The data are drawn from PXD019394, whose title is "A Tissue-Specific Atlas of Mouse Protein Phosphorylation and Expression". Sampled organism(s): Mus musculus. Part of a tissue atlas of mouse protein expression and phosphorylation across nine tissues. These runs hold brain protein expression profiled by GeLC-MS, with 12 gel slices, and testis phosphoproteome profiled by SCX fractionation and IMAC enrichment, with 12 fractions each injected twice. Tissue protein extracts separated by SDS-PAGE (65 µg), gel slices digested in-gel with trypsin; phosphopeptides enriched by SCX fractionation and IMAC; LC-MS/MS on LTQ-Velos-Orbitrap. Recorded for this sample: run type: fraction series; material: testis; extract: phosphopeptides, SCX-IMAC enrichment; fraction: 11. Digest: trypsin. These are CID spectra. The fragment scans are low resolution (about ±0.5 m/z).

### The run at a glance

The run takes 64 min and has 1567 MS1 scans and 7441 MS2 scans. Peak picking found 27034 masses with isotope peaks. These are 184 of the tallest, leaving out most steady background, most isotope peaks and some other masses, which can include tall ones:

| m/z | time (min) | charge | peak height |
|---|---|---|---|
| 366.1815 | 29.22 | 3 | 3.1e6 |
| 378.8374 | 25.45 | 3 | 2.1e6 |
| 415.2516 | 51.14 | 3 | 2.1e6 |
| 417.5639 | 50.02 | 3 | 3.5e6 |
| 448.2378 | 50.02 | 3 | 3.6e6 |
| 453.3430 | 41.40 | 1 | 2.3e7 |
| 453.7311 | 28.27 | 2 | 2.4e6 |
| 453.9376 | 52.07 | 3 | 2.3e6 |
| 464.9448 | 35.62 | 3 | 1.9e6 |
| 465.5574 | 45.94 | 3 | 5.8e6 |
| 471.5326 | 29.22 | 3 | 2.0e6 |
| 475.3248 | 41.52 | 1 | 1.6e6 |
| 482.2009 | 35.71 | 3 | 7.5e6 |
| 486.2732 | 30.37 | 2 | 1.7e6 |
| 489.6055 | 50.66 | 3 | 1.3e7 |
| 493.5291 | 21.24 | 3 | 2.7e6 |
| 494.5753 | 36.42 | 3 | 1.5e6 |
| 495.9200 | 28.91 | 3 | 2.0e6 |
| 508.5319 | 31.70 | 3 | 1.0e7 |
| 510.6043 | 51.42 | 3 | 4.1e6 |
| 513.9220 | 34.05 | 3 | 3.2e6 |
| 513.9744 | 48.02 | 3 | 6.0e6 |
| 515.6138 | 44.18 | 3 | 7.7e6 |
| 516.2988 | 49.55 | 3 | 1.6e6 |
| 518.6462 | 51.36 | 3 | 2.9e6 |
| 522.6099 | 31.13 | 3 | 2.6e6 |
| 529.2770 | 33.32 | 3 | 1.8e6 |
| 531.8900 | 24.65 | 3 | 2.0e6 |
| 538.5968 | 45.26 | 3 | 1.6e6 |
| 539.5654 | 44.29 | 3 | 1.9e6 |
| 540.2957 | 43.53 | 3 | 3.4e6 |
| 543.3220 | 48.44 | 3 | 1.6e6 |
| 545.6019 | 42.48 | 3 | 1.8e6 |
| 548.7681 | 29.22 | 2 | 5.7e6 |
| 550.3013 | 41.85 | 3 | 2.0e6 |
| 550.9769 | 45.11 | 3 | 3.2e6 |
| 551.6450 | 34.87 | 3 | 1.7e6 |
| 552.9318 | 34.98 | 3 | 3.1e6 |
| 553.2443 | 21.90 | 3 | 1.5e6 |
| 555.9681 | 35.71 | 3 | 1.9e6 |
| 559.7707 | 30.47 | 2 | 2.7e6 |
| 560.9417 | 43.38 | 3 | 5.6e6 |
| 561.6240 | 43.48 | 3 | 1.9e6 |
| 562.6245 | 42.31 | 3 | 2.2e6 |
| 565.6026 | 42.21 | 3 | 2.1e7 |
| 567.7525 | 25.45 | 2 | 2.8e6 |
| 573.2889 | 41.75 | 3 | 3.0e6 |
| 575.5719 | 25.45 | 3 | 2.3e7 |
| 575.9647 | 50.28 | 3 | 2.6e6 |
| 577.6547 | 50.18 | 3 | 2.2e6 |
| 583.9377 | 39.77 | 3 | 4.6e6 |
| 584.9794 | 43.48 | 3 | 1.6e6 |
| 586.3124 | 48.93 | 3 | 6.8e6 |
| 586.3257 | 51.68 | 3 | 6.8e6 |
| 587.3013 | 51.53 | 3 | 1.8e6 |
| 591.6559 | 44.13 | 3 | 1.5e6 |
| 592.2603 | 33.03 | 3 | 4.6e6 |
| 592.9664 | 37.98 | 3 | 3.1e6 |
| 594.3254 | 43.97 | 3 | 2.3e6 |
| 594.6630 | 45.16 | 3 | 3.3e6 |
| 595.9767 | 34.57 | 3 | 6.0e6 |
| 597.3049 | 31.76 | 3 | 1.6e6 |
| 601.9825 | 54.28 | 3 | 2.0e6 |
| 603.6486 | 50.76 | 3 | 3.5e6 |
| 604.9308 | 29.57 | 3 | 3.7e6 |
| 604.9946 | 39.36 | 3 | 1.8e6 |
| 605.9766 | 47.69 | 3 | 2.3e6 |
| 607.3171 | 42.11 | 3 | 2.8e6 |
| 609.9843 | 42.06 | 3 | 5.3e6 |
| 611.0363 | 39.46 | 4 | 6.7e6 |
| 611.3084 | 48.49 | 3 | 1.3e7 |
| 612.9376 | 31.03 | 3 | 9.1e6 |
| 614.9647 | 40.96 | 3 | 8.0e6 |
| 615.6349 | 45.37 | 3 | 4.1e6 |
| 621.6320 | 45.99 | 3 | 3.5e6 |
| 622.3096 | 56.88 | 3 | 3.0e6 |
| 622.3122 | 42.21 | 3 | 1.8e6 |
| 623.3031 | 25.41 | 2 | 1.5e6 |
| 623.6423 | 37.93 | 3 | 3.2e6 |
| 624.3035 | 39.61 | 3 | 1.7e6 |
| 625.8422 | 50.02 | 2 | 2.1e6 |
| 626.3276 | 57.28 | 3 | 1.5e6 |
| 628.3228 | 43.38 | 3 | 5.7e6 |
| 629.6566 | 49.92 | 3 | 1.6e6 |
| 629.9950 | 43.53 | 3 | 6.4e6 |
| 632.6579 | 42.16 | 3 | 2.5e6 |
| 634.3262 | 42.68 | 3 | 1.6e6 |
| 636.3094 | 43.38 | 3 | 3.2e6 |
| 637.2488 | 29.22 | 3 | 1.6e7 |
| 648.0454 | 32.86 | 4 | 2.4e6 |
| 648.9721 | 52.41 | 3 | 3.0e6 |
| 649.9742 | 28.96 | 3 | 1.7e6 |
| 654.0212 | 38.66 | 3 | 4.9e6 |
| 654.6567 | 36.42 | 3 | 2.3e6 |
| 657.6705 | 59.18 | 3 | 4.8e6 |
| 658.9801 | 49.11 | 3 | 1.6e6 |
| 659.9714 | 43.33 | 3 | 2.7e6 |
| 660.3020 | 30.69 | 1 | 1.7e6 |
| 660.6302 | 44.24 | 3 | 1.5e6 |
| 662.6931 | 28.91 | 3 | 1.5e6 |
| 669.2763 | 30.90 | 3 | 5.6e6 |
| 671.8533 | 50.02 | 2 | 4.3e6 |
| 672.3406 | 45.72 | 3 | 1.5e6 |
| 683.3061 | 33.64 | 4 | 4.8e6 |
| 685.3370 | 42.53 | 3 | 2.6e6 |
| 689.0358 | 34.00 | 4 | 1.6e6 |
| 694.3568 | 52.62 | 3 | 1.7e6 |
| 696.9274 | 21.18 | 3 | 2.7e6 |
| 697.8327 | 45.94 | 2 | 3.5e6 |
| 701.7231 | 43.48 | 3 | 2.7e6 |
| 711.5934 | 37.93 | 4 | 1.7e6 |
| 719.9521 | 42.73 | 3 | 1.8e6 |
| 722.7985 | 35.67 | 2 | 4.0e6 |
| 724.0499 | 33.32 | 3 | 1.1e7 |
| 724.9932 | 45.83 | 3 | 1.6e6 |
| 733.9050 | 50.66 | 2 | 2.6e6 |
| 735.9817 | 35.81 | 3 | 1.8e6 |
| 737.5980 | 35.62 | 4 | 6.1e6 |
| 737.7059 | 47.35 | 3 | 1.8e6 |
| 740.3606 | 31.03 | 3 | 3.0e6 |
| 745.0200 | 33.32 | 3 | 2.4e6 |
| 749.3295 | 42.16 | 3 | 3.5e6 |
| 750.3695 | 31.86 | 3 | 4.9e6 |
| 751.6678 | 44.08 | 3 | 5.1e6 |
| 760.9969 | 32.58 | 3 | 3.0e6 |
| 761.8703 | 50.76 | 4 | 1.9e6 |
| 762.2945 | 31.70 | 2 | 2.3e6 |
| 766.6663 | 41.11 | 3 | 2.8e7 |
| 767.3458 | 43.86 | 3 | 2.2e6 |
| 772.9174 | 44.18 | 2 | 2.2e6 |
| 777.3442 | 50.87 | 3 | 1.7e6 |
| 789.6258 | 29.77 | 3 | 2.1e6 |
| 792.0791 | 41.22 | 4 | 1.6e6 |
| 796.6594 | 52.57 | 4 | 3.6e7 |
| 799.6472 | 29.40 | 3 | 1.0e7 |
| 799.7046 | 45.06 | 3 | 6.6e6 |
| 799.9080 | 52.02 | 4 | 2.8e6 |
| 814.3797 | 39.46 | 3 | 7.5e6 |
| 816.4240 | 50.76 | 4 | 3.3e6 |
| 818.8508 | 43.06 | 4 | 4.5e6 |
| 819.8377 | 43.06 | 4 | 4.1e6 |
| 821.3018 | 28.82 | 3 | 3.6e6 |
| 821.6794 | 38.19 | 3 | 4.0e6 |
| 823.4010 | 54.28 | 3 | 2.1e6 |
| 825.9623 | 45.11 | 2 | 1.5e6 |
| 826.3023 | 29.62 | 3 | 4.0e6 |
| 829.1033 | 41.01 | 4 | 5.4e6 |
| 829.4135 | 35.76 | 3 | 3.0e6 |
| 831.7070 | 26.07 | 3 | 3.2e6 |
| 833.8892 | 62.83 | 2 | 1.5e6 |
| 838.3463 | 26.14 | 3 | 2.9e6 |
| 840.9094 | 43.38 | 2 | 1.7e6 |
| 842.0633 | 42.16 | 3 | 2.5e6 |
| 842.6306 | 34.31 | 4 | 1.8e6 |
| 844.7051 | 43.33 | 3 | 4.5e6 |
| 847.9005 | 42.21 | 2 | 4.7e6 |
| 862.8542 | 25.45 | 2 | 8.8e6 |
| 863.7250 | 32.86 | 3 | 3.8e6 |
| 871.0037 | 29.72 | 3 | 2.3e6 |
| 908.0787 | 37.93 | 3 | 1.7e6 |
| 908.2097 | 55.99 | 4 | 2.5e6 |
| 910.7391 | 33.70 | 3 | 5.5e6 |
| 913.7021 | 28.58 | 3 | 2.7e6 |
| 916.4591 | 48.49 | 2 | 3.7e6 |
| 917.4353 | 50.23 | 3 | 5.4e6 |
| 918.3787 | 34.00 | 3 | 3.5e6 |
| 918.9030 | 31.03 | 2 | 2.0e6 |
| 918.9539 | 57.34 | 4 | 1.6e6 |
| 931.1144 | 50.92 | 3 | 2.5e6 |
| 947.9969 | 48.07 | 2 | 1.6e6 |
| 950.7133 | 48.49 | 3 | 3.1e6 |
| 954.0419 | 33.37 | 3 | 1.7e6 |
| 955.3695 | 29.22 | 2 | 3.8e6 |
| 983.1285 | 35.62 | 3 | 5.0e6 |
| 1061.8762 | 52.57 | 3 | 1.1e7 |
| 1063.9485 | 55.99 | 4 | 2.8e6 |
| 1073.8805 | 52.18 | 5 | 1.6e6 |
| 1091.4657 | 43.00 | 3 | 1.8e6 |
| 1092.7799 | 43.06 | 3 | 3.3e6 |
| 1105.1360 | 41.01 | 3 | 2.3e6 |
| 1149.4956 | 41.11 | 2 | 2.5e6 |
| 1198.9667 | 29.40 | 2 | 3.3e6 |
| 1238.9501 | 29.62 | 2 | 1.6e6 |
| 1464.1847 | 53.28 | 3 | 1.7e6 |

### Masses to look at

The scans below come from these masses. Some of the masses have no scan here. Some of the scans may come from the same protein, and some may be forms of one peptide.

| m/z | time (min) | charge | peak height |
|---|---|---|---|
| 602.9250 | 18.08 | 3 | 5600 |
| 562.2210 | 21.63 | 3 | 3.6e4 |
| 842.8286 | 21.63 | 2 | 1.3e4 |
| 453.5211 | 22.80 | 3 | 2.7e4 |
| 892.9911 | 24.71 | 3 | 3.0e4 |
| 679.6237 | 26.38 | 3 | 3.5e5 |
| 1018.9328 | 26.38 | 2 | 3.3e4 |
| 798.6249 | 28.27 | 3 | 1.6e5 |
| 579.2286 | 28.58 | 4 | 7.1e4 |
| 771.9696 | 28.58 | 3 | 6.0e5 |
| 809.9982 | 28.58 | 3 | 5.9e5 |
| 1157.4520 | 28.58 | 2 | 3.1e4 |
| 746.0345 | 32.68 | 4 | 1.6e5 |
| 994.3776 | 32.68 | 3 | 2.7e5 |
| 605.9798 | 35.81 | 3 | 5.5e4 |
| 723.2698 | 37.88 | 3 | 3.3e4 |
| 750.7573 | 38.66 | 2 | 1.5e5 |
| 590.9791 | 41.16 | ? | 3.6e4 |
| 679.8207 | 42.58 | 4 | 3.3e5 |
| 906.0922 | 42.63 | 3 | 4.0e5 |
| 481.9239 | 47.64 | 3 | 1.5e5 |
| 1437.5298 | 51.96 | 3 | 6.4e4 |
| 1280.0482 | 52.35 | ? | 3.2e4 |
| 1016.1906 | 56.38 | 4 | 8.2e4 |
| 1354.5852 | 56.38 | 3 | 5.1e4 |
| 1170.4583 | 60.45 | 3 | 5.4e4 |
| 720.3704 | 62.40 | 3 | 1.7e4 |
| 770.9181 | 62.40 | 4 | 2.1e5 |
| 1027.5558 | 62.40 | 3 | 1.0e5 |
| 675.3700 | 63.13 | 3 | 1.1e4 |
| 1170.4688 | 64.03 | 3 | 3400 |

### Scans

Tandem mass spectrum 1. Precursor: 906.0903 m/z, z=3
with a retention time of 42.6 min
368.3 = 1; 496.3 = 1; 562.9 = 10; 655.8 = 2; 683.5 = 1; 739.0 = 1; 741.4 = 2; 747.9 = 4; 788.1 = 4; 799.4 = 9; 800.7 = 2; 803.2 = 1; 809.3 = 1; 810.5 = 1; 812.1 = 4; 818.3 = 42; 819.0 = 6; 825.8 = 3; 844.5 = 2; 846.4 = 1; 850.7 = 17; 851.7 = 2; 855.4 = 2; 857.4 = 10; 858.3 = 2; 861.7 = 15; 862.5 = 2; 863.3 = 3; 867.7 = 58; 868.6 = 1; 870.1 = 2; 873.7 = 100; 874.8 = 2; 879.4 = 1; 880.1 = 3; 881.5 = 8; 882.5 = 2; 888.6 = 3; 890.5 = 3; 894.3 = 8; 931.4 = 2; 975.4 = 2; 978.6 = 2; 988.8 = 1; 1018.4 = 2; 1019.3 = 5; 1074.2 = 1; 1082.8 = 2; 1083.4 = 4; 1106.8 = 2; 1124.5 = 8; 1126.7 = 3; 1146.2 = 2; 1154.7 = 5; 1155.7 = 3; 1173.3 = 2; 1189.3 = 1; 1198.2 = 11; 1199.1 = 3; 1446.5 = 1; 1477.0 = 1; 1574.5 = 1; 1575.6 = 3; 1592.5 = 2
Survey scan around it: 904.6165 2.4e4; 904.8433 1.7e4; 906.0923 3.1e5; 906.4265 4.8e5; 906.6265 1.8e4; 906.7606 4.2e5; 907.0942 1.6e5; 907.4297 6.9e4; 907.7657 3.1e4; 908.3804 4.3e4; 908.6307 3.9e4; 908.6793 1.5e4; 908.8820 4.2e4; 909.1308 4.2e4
What each peak is: 873.7 [precursor-H3PO4³⁺] | 818.3 [y24³⁺] | 850.7 [y25³⁺] | 1198.2 [y23²⁺] | 562.9 [y11²⁺] | 857.4 [y8] | 799.4 [y23³⁺] | 881.5 [b18-H3PO4²⁺] | 1124.5 [y11] | 1154.7 [y22²⁺] | 747.9 [b15-H3PO4²⁺] | 1575.6 [b15-NH3] | 858.3 [y8 isotope] | 931.4 [y17²⁺] | 1592.5 [b15] | 855.4 [b9] | 741.4 [y14²⁺]
First choice: S(+79.97)PGSGSQSSGWHEVEPGLPSPSTLKK (0.90) / SPGS(+79.97)GSQSSGWHEVEPGLPSPSTLKK (0.05)

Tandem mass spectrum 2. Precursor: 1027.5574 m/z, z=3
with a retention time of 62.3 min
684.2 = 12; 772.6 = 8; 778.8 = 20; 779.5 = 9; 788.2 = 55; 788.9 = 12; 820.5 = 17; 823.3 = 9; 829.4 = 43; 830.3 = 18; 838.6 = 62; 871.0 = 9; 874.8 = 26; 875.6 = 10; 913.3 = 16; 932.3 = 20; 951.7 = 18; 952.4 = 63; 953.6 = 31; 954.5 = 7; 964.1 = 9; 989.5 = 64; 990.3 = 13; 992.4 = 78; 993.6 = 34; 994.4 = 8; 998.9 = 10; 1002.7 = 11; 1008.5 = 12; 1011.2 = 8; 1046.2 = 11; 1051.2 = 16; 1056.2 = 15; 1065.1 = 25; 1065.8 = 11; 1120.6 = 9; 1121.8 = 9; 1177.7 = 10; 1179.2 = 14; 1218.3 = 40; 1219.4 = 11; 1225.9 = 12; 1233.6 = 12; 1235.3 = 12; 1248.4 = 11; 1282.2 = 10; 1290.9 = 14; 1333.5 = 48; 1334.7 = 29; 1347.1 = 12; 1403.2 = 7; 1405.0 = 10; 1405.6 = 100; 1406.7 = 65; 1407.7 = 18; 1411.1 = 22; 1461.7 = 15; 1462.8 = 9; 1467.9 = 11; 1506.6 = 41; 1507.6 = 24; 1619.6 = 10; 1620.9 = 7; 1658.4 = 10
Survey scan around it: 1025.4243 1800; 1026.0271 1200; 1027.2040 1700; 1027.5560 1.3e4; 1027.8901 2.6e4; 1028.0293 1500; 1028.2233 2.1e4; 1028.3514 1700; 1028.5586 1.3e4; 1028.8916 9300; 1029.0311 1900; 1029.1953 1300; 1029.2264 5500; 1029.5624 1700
What each peak is: 1405.6 [y12] | 992.4 [b8] | 1406.7 [y12 isotope] | 989.5 [y25³⁺] | 952.4 [y8] | 838.6 [b14²⁺] | 788.2 [b13²⁺] | 1333.5 [b11] | 829.4 [b7 or b14-H2O²⁺] | 1506.6 [y13] | 1218.3 [b10] | 953.6 [y8 isotope] | 1334.7 [b11 isotope] | 874.8 [y15²⁺] | 1065.1 [b18²⁺] | 1507.6 [y13 isotope] | 1411.1 [b24²⁺] | 778.8 [b13-H2O²⁺] | 932.3 [y16²⁺] | 951.7 [b16²⁺ or y24³⁺] | 913.3 [y23³⁺] | 1290.9 [b22²⁺] | 1008.5 [b17²⁺] | 1347.1 [b23²⁺] | 1467.9 [b25²⁺] | 1248.4 [y21²⁺] | 1219.4 [b10 isotope] | 1177.7 [b20²⁺] | 1619.6 [y14] | 1403.2 [b24-NH3²⁺]
First choice: DLDELSRYPEDKITPENLPQILLQLK (0.99)

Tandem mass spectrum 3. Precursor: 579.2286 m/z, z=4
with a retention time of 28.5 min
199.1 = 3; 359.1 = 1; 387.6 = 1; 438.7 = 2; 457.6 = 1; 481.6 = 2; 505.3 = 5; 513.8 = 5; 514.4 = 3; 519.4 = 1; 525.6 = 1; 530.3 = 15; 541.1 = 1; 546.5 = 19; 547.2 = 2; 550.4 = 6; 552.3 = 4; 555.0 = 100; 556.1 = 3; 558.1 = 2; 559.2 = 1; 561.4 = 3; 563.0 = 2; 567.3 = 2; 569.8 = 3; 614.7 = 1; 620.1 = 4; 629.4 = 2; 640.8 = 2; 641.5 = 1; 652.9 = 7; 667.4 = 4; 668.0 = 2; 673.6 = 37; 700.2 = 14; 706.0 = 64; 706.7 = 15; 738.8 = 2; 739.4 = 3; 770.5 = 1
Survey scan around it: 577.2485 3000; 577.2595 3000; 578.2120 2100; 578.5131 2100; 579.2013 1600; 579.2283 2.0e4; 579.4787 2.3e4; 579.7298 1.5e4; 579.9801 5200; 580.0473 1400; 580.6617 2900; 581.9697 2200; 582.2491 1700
What each peak is: 555.0 [precursor-H3PO4⁴⁺] | 706.0 [y18³⁺] | 673.6 [y18-H3PO4³⁺] | 199.1 [b2] | 629.4 [y11²⁺]
First choice: VVC(+57.02)DADDS(+79.97)DS(+79.97)DVVSDKSGKR (0.40) / VVC(+57.02)DADDS(+79.97)DSDVVS(+79.97)DKSGKR (0.10) / VVC(+57.02)DADDS(+79.97)DSDVVSDKS(+79.97)GKR (0.10) / VVC(+57.02)DADDSDS(+79.97)DVVS(+79.97)DKSGKR (0.10)

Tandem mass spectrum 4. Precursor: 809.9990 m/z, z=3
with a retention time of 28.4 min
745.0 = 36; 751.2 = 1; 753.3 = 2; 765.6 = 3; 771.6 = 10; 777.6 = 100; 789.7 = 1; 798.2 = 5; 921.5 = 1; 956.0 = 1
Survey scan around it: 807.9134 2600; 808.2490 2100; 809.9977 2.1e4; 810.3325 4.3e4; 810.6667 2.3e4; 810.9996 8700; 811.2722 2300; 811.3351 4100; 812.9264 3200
What each peak is: 777.6 [precursor-H3PO4³⁺] | 745.0 [y13²⁺]
First choice: RETTVAS(+79.97)DS(+79.97)EEEAGKEESSVK (0.10) / RETTVAS(+79.97)DSEEEAGKEES(+79.97)SVK (0.10) / RETTVAS(+79.97)DSEEEAGKEESS(+79.97)VK (0.10)

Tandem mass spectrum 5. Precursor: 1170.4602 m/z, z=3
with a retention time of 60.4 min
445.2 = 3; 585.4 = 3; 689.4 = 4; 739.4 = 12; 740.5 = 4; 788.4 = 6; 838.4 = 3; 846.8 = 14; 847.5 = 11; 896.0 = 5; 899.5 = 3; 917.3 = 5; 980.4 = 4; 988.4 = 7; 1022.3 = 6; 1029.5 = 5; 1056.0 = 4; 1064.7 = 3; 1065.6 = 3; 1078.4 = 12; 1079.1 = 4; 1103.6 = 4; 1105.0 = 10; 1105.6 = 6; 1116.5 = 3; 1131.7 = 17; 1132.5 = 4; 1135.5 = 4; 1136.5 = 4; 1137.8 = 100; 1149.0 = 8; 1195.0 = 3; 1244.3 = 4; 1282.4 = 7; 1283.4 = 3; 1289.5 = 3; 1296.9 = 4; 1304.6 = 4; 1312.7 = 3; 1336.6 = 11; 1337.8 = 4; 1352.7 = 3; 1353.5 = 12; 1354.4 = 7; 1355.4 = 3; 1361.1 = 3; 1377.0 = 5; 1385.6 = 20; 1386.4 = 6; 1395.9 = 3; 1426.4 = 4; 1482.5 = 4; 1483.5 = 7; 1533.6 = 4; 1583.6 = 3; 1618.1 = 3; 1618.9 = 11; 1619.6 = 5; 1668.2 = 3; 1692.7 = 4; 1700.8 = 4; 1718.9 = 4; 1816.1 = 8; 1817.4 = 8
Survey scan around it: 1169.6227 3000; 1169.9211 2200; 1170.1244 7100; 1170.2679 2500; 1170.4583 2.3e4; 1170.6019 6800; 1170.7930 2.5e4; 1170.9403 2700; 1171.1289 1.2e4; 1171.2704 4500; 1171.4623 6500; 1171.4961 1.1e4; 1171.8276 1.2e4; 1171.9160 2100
What each peak is: 1137.8 [precursor-H3PO4³⁺] | 1078.4 [b18-NH3²⁺ or b18-H2O²⁺] | 739.4 [b6-NH3] | 1353.5 [b23-NH3²⁺] | 1618.9 [b29-H3PO4²⁺ or y28-NH3²⁺] | 988.4 [y9] | 788.4 [y7] | 1103.6 [y20-H3PO4²⁺] | 689.4 [y6] | 1296.9 [b22²⁺] | 740.5 [b6-NH3 isotope] | 1668.2 [b29²⁺] | 445.2 [y4] | 1312.7 [b23-H3PO4²⁺] | 1583.6 [b28-H3PO4²⁺]
First choice: QQFHSKPADS(+79.97)DS(+79.97)DDDPLEAFMAEVEDQAAR (0.50) / QQFHS(+79.97)KPADSDS(+79.97)DDDPLEAFMAEVEDQAAR (0.25) / QQFHS(+79.97)KPADS(+79.97)DSDDDPLEAFMAEVEDQAAR (0.15)

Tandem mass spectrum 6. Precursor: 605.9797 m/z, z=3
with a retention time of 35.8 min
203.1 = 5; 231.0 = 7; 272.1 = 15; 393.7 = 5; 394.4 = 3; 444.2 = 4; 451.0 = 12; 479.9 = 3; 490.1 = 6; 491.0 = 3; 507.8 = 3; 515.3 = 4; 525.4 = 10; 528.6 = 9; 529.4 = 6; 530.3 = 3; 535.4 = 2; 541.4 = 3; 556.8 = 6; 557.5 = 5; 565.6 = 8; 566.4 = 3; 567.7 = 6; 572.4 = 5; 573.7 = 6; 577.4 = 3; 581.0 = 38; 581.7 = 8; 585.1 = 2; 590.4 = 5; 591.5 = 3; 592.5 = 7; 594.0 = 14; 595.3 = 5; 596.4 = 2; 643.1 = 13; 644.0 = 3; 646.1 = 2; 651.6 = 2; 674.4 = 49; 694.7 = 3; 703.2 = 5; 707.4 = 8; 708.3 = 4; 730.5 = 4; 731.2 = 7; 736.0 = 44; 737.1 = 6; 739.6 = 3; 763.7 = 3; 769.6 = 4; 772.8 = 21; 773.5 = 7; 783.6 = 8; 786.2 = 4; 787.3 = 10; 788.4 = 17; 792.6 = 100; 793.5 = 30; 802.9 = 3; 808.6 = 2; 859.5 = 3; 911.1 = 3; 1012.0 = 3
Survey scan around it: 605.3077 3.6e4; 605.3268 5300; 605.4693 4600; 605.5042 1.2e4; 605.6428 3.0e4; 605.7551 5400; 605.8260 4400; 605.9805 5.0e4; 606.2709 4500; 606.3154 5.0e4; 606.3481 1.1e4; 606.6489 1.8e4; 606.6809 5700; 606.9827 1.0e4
What each peak is: 674.4 [y13²⁺] | 772.8 [b15²⁺] | 272.1 [y2] | 525.4 [y15³⁺] | 787.3 [b7 or y15²⁺] | 479.9 [y9²⁺]
First choice: EILLGC(+57.02)TAATPSSKDPR (0.98)

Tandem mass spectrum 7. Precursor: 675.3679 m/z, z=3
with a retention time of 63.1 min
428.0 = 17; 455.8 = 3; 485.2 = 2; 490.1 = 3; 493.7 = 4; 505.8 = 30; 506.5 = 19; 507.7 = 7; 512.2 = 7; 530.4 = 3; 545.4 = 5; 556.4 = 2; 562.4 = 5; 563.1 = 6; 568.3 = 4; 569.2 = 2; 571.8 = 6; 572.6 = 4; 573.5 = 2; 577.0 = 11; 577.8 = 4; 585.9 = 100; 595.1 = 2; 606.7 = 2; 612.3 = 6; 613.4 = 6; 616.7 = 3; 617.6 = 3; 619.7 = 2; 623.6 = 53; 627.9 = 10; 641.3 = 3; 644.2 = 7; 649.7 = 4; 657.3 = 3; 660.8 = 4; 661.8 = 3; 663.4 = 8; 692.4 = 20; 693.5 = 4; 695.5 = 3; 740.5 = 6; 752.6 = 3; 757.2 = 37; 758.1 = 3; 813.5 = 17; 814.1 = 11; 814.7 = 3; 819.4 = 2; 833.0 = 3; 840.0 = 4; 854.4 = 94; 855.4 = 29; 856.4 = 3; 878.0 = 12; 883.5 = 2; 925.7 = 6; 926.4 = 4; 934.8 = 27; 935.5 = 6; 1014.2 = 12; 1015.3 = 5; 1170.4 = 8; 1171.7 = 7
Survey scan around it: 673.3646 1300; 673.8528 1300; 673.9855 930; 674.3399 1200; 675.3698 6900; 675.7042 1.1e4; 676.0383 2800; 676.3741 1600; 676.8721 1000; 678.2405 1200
What each peak is: 585.9 [b10²⁺] | 854.4 [y8] | 623.6 [y16³⁺] | 757.2 [y7 or y13²⁺] | 505.8 [y9²⁺] | 855.4 [y8 isotope] | 934.8 [y16²⁺] | 692.4 [y12²⁺] | 813.5 [y14²⁺] | 428.0 [y8²⁺] | 1014.2 [b9] | 627.9 [y11²⁺] | 1170.4 [b10] | 644.2 [y6] | 512.2 [b5] | 1015.3 [b9 isotope] | 562.4 [y10²⁺] | 641.3 [b6]
First choice: GVNQLEEMLRPLVEAGLR (0.99)

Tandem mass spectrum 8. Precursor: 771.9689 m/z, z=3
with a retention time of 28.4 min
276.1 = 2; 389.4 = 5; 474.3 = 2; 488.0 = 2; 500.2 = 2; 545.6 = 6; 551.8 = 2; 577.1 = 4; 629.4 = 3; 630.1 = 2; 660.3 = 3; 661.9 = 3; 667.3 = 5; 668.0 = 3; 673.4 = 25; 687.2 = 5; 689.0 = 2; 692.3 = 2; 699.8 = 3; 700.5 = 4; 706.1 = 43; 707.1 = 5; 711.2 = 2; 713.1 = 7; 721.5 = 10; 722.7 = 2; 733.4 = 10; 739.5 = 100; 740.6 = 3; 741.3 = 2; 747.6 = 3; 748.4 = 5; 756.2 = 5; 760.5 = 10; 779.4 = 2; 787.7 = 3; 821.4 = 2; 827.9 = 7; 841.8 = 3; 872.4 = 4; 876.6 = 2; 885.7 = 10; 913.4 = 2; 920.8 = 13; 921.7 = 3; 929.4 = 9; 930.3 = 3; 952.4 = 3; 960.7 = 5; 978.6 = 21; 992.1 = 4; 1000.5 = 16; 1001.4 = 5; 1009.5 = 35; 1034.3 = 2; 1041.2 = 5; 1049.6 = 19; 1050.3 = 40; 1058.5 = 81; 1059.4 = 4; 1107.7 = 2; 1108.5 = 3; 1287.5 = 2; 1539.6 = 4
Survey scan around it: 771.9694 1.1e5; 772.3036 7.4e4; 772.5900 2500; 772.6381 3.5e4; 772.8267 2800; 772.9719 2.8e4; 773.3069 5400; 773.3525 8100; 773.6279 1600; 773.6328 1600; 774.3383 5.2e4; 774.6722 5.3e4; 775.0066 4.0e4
What each peak is: 739.5 [precursor-H3PO4³⁺] | 1058.5 [y18²⁺] | 706.1 [y18³⁺] | 1009.5 [y18-H3PO4²⁺] | 673.4 [y6-NH3] | 978.6 [y17²⁺] | 1049.6 [y18-H2O²⁺] | 920.8 [y16²⁺] | 733.4 [y19-H2O³⁺ or y19-NH3³⁺] | 885.7 [y15²⁺ or b16-H3PO4²⁺] | 760.5 [b13-H2O²⁺ or y7-NH3] | 721.5 [y13-H3PO4²⁺] | 827.9 [y14²⁺] | 389.4 [y7²⁺] | 1539.6 [y13] | 660.3 [b6] | 629.4 [y11²⁺] | 474.3 [b4]
First choice: VVC(+57.02)DADDS(+79.97)DS(+79.97)DVVSDKSGKR (0.85) / VVC(+57.02)DADDS(+79.97)DSDVVS(+79.97)DKSGKR (0.10)

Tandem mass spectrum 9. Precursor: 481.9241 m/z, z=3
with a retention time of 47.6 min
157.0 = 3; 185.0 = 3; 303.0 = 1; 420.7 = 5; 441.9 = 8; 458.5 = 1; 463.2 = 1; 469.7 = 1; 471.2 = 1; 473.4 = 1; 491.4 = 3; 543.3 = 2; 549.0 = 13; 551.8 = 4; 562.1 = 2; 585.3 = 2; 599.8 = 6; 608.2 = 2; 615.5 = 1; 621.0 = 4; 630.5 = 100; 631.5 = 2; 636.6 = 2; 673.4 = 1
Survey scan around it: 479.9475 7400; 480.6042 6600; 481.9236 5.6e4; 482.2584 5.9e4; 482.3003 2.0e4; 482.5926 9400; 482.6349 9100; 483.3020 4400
What each peak is: 630.5 [y11²⁺] | 549.0 [y10²⁺] | 441.9 [y8²⁺] | 420.7 [y11³⁺] | 491.4 [y9²⁺] | 185.0 [b2]
First choice: ALYDVGDIVHSVR (0.90)

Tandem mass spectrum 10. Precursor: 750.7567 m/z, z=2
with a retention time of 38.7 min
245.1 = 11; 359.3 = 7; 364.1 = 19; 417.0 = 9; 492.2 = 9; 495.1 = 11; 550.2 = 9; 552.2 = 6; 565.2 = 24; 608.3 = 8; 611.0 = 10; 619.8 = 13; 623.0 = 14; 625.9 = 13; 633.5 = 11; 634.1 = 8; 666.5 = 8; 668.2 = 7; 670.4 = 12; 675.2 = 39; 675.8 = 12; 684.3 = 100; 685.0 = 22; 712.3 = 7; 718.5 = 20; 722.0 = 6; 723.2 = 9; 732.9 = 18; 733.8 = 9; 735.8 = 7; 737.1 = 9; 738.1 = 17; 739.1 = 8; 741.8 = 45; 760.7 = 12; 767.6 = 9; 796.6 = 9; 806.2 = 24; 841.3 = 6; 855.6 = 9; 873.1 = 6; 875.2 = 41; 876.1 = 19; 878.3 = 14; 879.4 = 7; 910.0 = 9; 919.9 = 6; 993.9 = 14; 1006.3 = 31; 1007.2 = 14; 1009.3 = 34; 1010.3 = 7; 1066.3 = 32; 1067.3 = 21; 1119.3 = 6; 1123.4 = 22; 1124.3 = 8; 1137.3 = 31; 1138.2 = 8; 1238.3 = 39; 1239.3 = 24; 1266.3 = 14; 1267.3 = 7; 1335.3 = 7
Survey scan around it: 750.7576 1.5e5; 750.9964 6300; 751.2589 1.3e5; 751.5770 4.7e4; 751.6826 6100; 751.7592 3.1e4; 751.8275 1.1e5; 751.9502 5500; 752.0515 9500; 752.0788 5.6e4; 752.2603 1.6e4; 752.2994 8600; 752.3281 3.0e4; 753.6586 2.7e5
What each peak is: 684.3 [b12²⁺] | 741.8 [precursor-H2O²⁺] | 875.2 [y8] | 1238.3 [b11] | 1009.3 [b8] | 1066.3 [b9] | 1137.3 [y10] | 1006.3 [y9] | 1239.3 [b11 isotope] | 1123.4 [b10] | 1067.3 [b9 isotope] | 364.1 [b3] | 876.1 [y8 isotope] | 623.0 [y6] | 878.3 [b7] | 1266.3 [y11] | 1007.2 [y9 isotope] | 619.8 [b11²⁺] | 245.1 [y2-H2O] | 495.1 [b4] | 723.2 [b6-H2O] | 492.2 [y5] | 634.1 [y11²⁺] | 608.3 [b5-H2O] | 1124.3 [b10 isotope] | 1138.2 [y10 isotope] | 1335.3 [y12-H2O] | 1010.3 [b8 isotope] | 879.4 [b7 isotope] | 668.2 [y12-H2O²⁺] | 1267.3 [y11 isotope] | 1119.3 [y10-H2O]
First choice: FSEMMDHMGGDED (0.99)

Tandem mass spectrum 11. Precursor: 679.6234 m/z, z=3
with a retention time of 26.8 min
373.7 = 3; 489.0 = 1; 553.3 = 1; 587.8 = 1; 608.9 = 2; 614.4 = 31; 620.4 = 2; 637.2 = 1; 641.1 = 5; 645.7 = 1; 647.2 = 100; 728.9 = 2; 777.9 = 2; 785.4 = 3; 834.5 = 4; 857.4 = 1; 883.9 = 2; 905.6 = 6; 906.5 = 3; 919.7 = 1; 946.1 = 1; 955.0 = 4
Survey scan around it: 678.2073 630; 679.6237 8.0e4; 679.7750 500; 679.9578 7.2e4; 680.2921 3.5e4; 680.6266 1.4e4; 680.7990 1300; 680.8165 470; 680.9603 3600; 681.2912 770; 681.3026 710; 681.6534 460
What each peak is: 647.2 [precursor-H3PO4³⁺] | 955.0 [y18²⁺] | 373.7 [y8²⁺] | 785.4 [y15-H3PO4²⁺] | 777.9 [y14²⁺] | 728.9 [y14-H3PO4²⁺]
First choice: KAAVLS(+79.97)DS(+79.97)EDDAGNASAKK (0.95)

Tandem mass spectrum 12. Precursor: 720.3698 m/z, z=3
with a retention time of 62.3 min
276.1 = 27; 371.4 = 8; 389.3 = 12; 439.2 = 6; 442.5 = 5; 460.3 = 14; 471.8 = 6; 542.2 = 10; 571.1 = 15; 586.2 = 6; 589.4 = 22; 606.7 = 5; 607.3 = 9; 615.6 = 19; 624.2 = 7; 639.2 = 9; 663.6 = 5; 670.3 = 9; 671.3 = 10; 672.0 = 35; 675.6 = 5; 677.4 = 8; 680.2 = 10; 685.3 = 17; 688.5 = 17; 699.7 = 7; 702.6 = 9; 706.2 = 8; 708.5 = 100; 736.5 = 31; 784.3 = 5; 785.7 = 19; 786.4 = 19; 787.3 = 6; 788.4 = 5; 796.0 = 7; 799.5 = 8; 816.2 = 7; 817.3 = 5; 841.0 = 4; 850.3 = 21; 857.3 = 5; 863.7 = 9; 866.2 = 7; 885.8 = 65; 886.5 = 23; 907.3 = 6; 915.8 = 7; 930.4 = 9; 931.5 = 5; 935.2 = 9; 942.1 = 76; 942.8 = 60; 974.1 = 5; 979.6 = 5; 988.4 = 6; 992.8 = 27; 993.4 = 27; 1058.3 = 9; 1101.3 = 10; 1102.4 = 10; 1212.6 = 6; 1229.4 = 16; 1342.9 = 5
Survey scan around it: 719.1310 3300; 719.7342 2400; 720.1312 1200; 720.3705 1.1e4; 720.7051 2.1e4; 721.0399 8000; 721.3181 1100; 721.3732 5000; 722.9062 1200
What each peak is: 942.1 [b17²⁺] | 885.8 [b16²⁺] | 672.0 [b12²⁺] | 736.5 [b13²⁺] | 993.4 [b18²⁺] | 276.1 [y2] | 589.4 [y5] | 850.3 [b15²⁺] | 786.4 [b14²⁺] | 615.6 [b11²⁺] | 688.5 [y6] | 1229.4 [b11] | 460.3 [y4] | 389.3 [y3] | 1101.3 [b10] | 542.2 [b10-H2O²⁺] | 670.3 [y6-H2O] | 930.4 [y8] | 799.5 [y7-H2O] | 371.4 [y3-H2O] | 1212.6 [b11-NH3] | 586.2 [y10²⁺] | 988.4 [b9] | 1342.9 [b12] | 931.5 [y8 isotope]
First choice: (-17.03)-QDFGDKINSLQLEVEALTR (0.99)

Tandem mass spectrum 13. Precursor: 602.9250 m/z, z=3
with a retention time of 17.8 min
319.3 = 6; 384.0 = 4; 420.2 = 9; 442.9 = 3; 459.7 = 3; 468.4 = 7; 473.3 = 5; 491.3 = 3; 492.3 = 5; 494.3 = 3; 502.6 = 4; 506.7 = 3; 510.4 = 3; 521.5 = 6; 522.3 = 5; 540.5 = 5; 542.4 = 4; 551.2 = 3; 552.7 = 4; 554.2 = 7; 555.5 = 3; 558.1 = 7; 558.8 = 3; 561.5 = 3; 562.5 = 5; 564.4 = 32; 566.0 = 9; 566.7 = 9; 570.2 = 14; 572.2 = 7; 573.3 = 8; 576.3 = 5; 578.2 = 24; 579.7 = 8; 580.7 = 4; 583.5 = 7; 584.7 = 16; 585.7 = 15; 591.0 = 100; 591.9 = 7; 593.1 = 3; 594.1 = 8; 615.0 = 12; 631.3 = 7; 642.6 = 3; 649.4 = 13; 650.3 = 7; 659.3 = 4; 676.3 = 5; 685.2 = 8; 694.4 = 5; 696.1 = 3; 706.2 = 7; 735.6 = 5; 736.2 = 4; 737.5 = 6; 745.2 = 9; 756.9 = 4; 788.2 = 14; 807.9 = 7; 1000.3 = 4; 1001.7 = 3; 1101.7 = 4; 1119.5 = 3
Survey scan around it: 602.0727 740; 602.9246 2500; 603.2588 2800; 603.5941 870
What each peak is: 578.2 [y6] | 570.2 [precursor-H3PO4³⁺] | 788.2 [b16²⁺] | 649.4 [y7] | 615.0 [b12²⁺] | 566.0 [b12-H3PO4²⁺] | 420.2 [y4] | 745.2 [b15²⁺] | 579.7 [b11²⁺] | 706.2 [y8] | 468.4 [y10²⁺] | 650.3 [y7 isotope] | 1000.3 [b9] | 696.1 [b15-H3PO4²⁺] | 491.3 [y5]
First choice: SRTGS(+79.97)ESSQTGASATSGR (0.30) / S(+79.97)RTGSESSQTGASATSGR (0.25) / SRTGSES(+79.97)SQTGASATSGR (0.20) / SRT(+79.97)GSESSQTGASATSGR (0.15)

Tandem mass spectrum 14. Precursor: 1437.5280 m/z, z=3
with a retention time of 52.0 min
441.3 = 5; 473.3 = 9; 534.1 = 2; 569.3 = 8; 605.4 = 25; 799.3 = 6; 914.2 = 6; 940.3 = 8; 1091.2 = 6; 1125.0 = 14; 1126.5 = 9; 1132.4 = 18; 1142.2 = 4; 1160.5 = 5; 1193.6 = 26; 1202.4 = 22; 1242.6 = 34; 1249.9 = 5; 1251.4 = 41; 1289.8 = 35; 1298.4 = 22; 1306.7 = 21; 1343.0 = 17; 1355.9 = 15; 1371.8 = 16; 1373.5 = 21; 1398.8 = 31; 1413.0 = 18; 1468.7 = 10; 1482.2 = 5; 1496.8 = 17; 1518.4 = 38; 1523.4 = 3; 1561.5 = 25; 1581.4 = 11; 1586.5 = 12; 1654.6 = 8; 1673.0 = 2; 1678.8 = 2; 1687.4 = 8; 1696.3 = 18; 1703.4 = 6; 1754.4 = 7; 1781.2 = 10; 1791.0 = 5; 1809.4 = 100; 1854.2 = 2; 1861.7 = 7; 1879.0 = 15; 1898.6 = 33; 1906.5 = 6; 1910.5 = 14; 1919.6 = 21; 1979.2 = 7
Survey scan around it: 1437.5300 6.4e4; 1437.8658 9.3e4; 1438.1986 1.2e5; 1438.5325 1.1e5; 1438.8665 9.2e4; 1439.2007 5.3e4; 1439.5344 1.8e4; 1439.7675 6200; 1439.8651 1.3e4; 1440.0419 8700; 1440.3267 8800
What each peak is: 1809.4 [b16] | 1251.4 [y22²⁺] | 1518.4 [b28-H2O²⁺ or b28-NH3²⁺] | 1561.5 [b29-H3PO4²⁺] | 1202.4 [y22-H3PO4²⁺] | 1919.6 [b34²⁺] | 1373.5 [y11] | 1696.3 [b15] | 1355.9 [b37-H3PO4³⁺ or y37-H3PO4³⁺] | 1910.5 [b34-H2O²⁺] | 1125.0 [b20²⁺] | 1581.4 [b14] | 1781.2 [b32-H2O²⁺] | 473.3 [y4] | 1091.2 [y9] | 1703.4 [y14] | 1160.5 [y10-H3PO4] | 1482.2 [b13] | 1854.2 [b33²⁺]
First choice: FSEMMDHMGGDEDVDLPEVDGADDDSQDS(+79.97)DDEKMPDLE (0.75) / FSEMMDHMGGDEDVDLPEVDGADDDS(+79.97)QDSDDEKMPDLE (0.15)

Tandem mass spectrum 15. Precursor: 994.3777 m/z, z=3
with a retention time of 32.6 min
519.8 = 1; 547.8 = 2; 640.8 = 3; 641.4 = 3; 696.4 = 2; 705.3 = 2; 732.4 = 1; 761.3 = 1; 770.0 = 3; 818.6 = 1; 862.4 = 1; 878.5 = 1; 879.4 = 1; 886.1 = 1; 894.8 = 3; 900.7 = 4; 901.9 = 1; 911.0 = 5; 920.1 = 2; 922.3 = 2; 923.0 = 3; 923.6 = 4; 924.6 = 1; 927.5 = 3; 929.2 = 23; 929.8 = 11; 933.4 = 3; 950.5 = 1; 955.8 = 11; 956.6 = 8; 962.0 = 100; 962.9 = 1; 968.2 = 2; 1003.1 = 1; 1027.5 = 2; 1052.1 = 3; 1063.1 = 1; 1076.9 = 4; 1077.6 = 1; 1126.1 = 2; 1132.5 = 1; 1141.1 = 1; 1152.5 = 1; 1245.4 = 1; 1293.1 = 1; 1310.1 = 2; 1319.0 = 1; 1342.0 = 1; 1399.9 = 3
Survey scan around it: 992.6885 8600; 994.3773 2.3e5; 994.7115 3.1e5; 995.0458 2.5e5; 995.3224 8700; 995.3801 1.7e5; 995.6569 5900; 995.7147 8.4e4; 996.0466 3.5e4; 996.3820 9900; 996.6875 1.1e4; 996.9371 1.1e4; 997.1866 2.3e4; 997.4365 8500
What each peak is: 962.0 [precursor-H3PO4³⁺] | 911.0 [y16²⁺] | 640.8 [y12²⁺] | 1052.1 [y18²⁺] | 770.0 [y14²⁺] | 547.8 [y10²⁺] | 696.4 [y6] | 1310.1 [y22-H2O²⁺]
First choice: IAC(+57.02)EEEFS(+79.97)DS(+79.97)DEEGEGGRKNSSNFK (0.95)

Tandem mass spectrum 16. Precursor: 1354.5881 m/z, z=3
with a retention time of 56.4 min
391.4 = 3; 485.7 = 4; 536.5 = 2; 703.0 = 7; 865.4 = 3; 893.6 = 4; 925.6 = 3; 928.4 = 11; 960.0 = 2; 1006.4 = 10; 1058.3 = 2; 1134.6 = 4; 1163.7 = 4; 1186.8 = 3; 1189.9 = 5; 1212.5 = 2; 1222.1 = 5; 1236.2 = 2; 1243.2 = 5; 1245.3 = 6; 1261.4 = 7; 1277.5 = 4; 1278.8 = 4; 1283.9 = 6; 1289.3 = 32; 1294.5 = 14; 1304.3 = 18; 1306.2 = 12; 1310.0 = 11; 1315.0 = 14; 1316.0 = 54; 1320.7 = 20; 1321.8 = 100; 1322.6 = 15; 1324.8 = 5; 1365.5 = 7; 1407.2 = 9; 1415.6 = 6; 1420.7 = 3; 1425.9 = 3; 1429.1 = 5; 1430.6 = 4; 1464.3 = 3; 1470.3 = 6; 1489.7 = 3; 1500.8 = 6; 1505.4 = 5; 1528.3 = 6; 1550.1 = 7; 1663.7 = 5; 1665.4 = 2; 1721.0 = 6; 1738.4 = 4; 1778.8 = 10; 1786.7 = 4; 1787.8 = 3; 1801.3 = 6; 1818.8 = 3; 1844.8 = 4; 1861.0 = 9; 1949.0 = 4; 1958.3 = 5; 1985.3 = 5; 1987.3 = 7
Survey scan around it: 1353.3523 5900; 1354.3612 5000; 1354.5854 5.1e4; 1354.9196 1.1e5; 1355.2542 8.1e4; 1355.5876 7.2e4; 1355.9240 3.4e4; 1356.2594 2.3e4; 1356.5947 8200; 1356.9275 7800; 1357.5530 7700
What each peak is: 1321.8 [precursor-H3PO4³⁺] | 1294.5 [b22-H3PO4²⁺] | 1306.2 [b32³⁺] | 1006.4 [y8] | 1778.8 [b29-H2O²⁺] | 1550.1 [y25-H3PO4²⁺] | 1721.0 [b15] | 1801.3 [y28²⁺] | 1415.6 [b24-H3PO4²⁺] | 1429.1 [y23-H3PO4²⁺] | 1958.3 [b32²⁺] | 1663.7 [y26²⁺] | 893.6 [y7] | 1134.6 [y9] | 1844.8 [y29²⁺] | 1420.7 [y22²⁺] | 1818.8 [y15-H3PO4] | 391.4 [y3] | 865.4 [b8] | 1212.5 [b20-H2O²⁺] | 1665.4 [b28-H3PO4²⁺] | 960.0 [b17-H3PO4²⁺]
First choice: NASTSFQELEDKKELS(+79.97)EES(+79.97)EDEELQLEEFPMLK (0.98)

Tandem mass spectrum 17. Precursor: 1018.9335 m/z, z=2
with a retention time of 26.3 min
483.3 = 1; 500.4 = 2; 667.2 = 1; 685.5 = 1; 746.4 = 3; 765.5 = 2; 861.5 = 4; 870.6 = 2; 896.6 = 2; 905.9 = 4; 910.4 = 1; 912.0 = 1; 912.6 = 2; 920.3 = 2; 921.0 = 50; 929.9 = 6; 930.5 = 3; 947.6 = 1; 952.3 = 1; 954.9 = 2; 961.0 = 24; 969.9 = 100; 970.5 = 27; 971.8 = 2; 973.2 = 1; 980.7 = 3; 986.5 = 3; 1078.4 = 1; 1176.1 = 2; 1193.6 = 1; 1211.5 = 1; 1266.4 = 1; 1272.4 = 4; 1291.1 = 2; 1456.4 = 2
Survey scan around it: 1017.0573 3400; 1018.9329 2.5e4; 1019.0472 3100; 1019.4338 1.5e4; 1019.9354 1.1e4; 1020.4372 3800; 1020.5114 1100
What each peak is: 969.9 [precursor-H3PO4²⁺] | 861.5 [y9] | 1272.4 [y12] | 905.9 [y18-H3PO4²⁺] | 746.4 [y8] | 870.6 [y17-H3PO4²⁺] | 1456.4 [y14-H3PO4] | 667.2 [b7-H3PO4] | 1078.4 [b10-H3PO4]
First choice: KAAVLS(+79.97)DS(+79.97)EDDAGNASAKK (0.90)

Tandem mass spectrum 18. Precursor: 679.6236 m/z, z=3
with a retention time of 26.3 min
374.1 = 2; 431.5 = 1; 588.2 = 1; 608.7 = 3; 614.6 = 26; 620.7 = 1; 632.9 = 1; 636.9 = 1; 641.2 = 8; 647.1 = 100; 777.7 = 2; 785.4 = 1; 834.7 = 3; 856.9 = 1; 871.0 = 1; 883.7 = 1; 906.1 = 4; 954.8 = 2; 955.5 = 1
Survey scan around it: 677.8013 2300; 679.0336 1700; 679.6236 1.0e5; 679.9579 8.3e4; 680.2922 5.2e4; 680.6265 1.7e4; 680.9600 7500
What each peak is: 647.1 [precursor-H3PO4³⁺] | 906.1 [y18-H3PO4²⁺]
First choice: KAAVLS(+79.97)DS(+79.97)EDDAGNASAKK (0.60) / KAAVLS(+79.97)DSEDDAGNAS(+79.97)AKK (0.25)

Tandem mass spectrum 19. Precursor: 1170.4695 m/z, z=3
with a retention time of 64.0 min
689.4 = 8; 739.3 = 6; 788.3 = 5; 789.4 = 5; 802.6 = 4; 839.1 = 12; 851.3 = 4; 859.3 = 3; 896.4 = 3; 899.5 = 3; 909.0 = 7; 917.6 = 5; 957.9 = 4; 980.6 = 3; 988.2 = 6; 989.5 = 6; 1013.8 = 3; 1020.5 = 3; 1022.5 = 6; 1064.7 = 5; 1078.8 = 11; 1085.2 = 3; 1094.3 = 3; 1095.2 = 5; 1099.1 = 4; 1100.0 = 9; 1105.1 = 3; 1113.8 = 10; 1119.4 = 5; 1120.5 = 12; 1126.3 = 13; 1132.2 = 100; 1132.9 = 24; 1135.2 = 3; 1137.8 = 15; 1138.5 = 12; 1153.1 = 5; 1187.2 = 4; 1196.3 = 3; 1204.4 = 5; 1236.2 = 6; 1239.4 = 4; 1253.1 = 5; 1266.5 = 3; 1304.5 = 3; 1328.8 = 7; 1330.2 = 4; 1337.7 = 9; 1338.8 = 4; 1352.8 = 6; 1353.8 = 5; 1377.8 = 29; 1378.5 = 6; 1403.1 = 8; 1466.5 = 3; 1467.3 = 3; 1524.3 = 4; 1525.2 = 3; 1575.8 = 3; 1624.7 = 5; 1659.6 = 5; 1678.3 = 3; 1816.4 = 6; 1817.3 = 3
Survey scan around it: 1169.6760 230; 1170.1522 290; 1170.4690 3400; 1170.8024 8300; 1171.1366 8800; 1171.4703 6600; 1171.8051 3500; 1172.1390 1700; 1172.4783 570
What each peak is: 1377.8 [y24²⁺] | 1137.8 [precursor-H3PO4³⁺] | 839.1 [y15²⁺] | 1113.8 [b19-H2O²⁺ or b19-NH3²⁺] | 1337.7 [y12] | 689.4 [y6] | 739.3 [b6-NH3] | 1236.2 [y21²⁺] | 1119.4 [y10] | 788.3 [y7] | 1338.8 [y12 isotope] | 1266.5 [y11] | 1304.5 [b11-NH3] | 899.5 [y8-H2O]
First choice: QQFHSKPADS(+79.97)DS(+79.97)DDDPLEAFMAEVEDQAAR (0.75) / QQFHS(+79.97)KPADSDS(+79.97)DDDPLEAFMAEVEDQAAR (0.15) / QQFHS(+79.97)KPADS(+79.97)DSDDDPLEAFMAEVEDQAAR (0.05)

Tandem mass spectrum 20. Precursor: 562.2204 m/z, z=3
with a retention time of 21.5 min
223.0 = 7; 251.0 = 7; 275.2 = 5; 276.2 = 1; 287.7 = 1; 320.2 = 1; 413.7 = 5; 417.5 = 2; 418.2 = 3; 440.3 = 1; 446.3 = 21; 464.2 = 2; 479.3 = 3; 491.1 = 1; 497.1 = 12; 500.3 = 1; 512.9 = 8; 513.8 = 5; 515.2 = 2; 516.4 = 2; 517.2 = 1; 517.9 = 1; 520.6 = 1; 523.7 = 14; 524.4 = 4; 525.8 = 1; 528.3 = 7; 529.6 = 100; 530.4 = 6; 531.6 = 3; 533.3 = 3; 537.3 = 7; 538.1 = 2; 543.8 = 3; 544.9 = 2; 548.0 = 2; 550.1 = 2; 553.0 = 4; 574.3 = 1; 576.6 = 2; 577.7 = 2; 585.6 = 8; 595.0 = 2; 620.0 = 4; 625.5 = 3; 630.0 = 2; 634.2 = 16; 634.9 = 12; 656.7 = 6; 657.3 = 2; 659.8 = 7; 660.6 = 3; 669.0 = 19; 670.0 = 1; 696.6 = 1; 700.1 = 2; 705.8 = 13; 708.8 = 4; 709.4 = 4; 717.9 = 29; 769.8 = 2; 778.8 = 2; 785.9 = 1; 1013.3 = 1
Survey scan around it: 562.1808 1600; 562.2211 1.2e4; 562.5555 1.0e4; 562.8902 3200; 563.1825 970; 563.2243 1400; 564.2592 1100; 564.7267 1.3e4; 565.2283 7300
What each peak is: 529.6 [precursor-H3PO4³⁺] | 717.9 [y12²⁺] | 446.3 [y12-H3PO4³⁺] | 669.0 [y12-H3PO4²⁺] | 634.2 [y11²⁺] | 705.8 [b12²⁺] | 497.1 [b4-H2O] | 585.6 [y10²⁺ or y11-H3PO4²⁺] | 223.0 [a2] | 251.0 [b2] | 528.3 [y9²⁺] | 656.7 [b12-H3PO4²⁺] | 275.2 [y2] | 479.3 [y9-H3PO4²⁺] | 418.2 [b3]
First choice: SYS(+79.97)PDGKES(+79.97)PSDKK (0.98)

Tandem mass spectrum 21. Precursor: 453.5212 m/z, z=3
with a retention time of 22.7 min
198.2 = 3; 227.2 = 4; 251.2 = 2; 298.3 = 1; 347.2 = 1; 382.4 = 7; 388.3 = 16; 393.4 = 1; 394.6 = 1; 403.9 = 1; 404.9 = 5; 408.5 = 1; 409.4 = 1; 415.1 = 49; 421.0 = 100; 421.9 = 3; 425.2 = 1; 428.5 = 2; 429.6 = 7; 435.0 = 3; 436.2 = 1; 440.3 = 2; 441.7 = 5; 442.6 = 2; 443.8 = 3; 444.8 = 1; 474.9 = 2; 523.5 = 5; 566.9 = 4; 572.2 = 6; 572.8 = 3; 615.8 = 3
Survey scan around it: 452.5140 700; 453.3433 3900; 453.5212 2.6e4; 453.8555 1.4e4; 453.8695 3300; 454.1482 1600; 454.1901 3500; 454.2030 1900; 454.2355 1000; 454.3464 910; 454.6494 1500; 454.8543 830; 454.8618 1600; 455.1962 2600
What each peak is: 421.0 [precursor-H3PO4³⁺] | 572.2 [y9²⁺] | 227.2 [b5-H3PO4²⁺] | 566.9 [y10-H3PO4²⁺] | 615.8 [y10²⁺]
First choice: KSPS(+79.97)ADS(+79.97)IHTR (0.40) / KSPS(+79.97)ADSIHT(+79.97)R (0.30) / KS(+79.97)PSADS(+79.97)IHTR (0.15) / KS(+79.97)PSADSIHT(+79.97)R (0.10)

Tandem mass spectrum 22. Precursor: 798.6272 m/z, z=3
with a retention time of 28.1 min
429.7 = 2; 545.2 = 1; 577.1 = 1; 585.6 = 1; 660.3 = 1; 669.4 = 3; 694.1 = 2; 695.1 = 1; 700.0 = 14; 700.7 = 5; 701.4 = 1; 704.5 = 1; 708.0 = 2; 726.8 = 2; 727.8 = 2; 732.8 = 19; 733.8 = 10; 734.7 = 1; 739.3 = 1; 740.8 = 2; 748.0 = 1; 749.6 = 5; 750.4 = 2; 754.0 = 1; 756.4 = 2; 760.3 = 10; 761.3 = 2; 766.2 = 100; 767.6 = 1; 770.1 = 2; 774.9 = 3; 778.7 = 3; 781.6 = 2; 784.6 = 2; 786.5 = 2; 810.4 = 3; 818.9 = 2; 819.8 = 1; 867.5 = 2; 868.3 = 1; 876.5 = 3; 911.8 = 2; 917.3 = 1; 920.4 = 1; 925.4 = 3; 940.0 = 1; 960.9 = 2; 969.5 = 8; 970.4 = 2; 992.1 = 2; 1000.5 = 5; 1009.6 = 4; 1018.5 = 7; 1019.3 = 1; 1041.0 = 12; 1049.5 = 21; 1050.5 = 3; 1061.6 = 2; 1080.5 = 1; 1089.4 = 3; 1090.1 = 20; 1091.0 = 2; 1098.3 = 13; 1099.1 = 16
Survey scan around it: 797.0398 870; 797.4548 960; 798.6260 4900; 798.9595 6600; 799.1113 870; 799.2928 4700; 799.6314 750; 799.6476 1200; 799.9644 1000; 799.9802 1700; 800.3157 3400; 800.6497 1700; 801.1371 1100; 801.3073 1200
What each peak is: 766.2 [precursor-H3PO4³⁺] | 1049.5 [y18-H3PO4²⁺] | 732.8 [y18³⁺] | 700.0 [y18-H3PO4³⁺] | 1098.3 [y18²⁺] | 876.5 [y15-H3PO4²⁺] | 669.4 [y11²⁺] | 810.4 [y13²⁺] | 1061.6 [b19-H3PO4²⁺] | 818.9 [y14-H3PO4²⁺] | 960.9 [y16²⁺] | 911.8 [y16-H3PO4²⁺]
First choice: VVC(+57.02)DADDS(+79.97)DS(+79.97)DVVS(+79.97)DKSGKR (0.45) / VVC(+57.02)DADDS(+79.97)DS(+79.97)DVVSDKS(+79.97)GKR (0.25) / VVC(+57.02)DADDS(+79.97)DSDVVS(+79.97)DKS(+79.97)GKR (0.25)

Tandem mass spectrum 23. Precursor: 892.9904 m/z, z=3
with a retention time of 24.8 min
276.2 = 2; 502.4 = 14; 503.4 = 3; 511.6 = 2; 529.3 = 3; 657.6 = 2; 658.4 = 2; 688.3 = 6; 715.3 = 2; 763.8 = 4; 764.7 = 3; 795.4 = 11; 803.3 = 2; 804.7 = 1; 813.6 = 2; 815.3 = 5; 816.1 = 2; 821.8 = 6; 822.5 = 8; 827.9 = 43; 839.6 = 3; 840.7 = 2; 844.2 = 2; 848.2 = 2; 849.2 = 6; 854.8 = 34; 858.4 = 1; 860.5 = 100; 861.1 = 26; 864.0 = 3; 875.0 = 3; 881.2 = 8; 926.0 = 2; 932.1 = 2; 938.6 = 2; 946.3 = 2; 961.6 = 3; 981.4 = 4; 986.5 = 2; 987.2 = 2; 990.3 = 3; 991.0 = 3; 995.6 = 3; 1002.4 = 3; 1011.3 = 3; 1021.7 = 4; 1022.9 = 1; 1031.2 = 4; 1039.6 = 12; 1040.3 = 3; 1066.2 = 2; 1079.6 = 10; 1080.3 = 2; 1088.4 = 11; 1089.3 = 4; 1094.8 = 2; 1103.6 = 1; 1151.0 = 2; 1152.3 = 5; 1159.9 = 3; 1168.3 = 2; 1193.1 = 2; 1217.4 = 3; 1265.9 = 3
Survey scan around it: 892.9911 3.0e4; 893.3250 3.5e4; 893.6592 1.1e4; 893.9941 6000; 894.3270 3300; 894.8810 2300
What each peak is: 860.5 [precursor-H3PO4³⁺] | 502.4 [y4] | 1039.6 [b18-H3PO4²⁺] | 795.4 [b20-H2O³⁺] | 1088.4 [b18²⁺ or b19-H3PO4²⁺] | 1079.6 [b18-H2O²⁺] | 688.3 [y6] | 763.8 [b13²⁺] | 1265.9 [b21²⁺] | 961.6 [y16-H3PO4²⁺] | 1159.9 [y19²⁺] | 995.6 [b16²⁺] | 529.3 [b5] | 503.4 [y4 isotope] | 1002.4 [b9] | 986.5 [b16-H2O²⁺] | 803.3 [y7]
First choice: SRDAVETNEKS(+79.97)NDS(+79.97)T(+79.97)DGEPEEK (0.65) / SRDAVET(+79.97)NEKSNDS(+79.97)T(+79.97)DGEPEEK (0.20) / SRDAVET(+79.97)NEKS(+79.97)NDS(+79.97)TDGEPEEK (0.10)

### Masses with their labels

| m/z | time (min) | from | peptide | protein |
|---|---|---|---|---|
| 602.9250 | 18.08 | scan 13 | SRTGS(+79.97)ESSQTGASATSGR (site uncertain) | Eif4b |
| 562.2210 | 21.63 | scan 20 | SYS(+79.97)PDGKES(+79.97)PSDKK | Matr3 |
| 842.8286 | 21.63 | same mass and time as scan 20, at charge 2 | SYS(+79.97)PDGKES(+79.97)PSDKK | Matr3 |
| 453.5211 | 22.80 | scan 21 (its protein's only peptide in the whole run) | KSPS(+79.97)ADS(+79.97)IHTR (site uncertain) | Inpp5f (rests on one peptide) |
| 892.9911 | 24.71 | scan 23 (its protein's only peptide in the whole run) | SRDAVETNEKS(+79.97)NDS(+79.97)T(+79.97)DGEPEEK (site uncertain) | Btaf1 (rests on one peptide) |
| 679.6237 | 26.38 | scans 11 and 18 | KAAVLS(+79.97)DS(+79.97)EDDAGNASAKK | Iws1 |
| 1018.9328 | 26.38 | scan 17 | KAAVLS(+79.97)DS(+79.97)EDDAGNASAKK | Iws1 |
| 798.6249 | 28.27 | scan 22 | VVC(+57.02)DADDS(+79.97)DS(+79.97)DVVS(+79.97)DKSGKR (site uncertain) | Iws1 |
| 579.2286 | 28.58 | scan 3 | VVC(+57.02)DADDS(+79.97)DS(+79.97)DVVSDKSGKR (only a guess) | Iws1, if the peptide is right |
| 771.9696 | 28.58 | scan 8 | VVC(+57.02)DADDS(+79.97)DS(+79.97)DVVSDKSGKR (site uncertain) | Iws1 |
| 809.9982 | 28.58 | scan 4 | RETTVAS(+79.97)DS(+79.97)EEEAGKEESSVK (only a guess) | Iws1, if the peptide is right |
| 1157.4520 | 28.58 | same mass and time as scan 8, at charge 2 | VVC(+57.02)DADDS(+79.97)DS(+79.97)DVVSDKSGKR (site uncertain) | Iws1 |
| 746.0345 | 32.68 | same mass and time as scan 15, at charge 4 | IAC(+57.02)EEEFS(+79.97)DS(+79.97)DEEGEGGRKNSSNFK | Hdac1 |
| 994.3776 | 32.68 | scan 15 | IAC(+57.02)EEEFS(+79.97)DS(+79.97)DEEGEGGRKNSSNFK | Hdac1 |
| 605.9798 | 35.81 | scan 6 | EILLGC(+57.02)TAATPSSKDPR | Kdm3a |
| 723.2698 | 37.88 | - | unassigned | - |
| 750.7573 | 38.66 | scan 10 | FSEMMDHMGGDED | Ptges3 |
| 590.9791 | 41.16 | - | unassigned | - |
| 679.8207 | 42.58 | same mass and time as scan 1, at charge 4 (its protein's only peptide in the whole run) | S(+79.97)PGSGSQSSGWHEVEPGLPSPSTLKK (site uncertain) | Nfia (rests on one peptide) |
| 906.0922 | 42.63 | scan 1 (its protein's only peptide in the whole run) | S(+79.97)PGSGSQSSGWHEVEPGLPSPSTLKK (site uncertain) | Nfia (rests on one peptide) |
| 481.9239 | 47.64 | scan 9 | ALYDVGDIVHSVR | Kdm3a |
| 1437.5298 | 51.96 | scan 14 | FSEMMDHMGGDEDVDLPEVDGADDDSQDS(+79.97)DDEKMPDLE (site uncertain) | Ptges3 |
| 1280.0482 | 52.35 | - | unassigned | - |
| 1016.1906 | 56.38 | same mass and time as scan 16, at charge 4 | NASTSFQELEDKKELS(+79.97)EES(+79.97)EDEELQLEEFPMLK | Dnajc2 |
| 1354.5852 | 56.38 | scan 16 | NASTSFQELEDKKELS(+79.97)EES(+79.97)EDEELQLEEFPMLK | Dnajc2 |
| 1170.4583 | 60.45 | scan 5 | QQFHSKPADS(+79.97)DS(+79.97)DDDPLEAFMAEVEDQAAR (site uncertain) | Ddx42 |
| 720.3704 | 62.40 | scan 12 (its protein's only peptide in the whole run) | (-17.03)-QDFGDKINSLQLEVEALTR | Rufy3 (or a close relative) (rests on one peptide) |
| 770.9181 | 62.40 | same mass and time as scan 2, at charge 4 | DLDELSRYPEDKITPENLPQILLQLK | Matr3 |
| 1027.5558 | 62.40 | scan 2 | DLDELSRYPEDKITPENLPQILLQLK | Matr3 |
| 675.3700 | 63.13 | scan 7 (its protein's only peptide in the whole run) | GVNQLEEMLRPLVEAGLR | Alad (rests on one peptide) |
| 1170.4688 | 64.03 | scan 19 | QQFHSKPADS(+79.97)DS(+79.97)DDDPLEAFMAEVEDQAAR (site uncertain) | Ddx42 |

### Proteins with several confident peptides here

- Scans 2 and 20: 2 peptides of Matrin-3 (Matr3, Q8K310). These scans cover residues 121-146 and 596-609 of its 846 residues.
- Scans 6 and 9: 2 peptides of Lysine-specific demethylase 3A (Kdm3a, Q6PCM1). These scans cover residues 299-315 and 730-742 of its 1323 residues.
- Scans 8, 11, 17, 18 and 22: 2 peptides of Protein IWS1 homolog (Iws1, Q8C1D8). These scans cover residues 338-356 and 359-378 of its 766 residues. Scans 3 and 4 may belong here too.
- Scans 10 and 14: 2 peptides of Prostaglandin E synthase 3 (Ptges3, Q9R0Q7). These scans cover residues 123-160 of its 160 residues.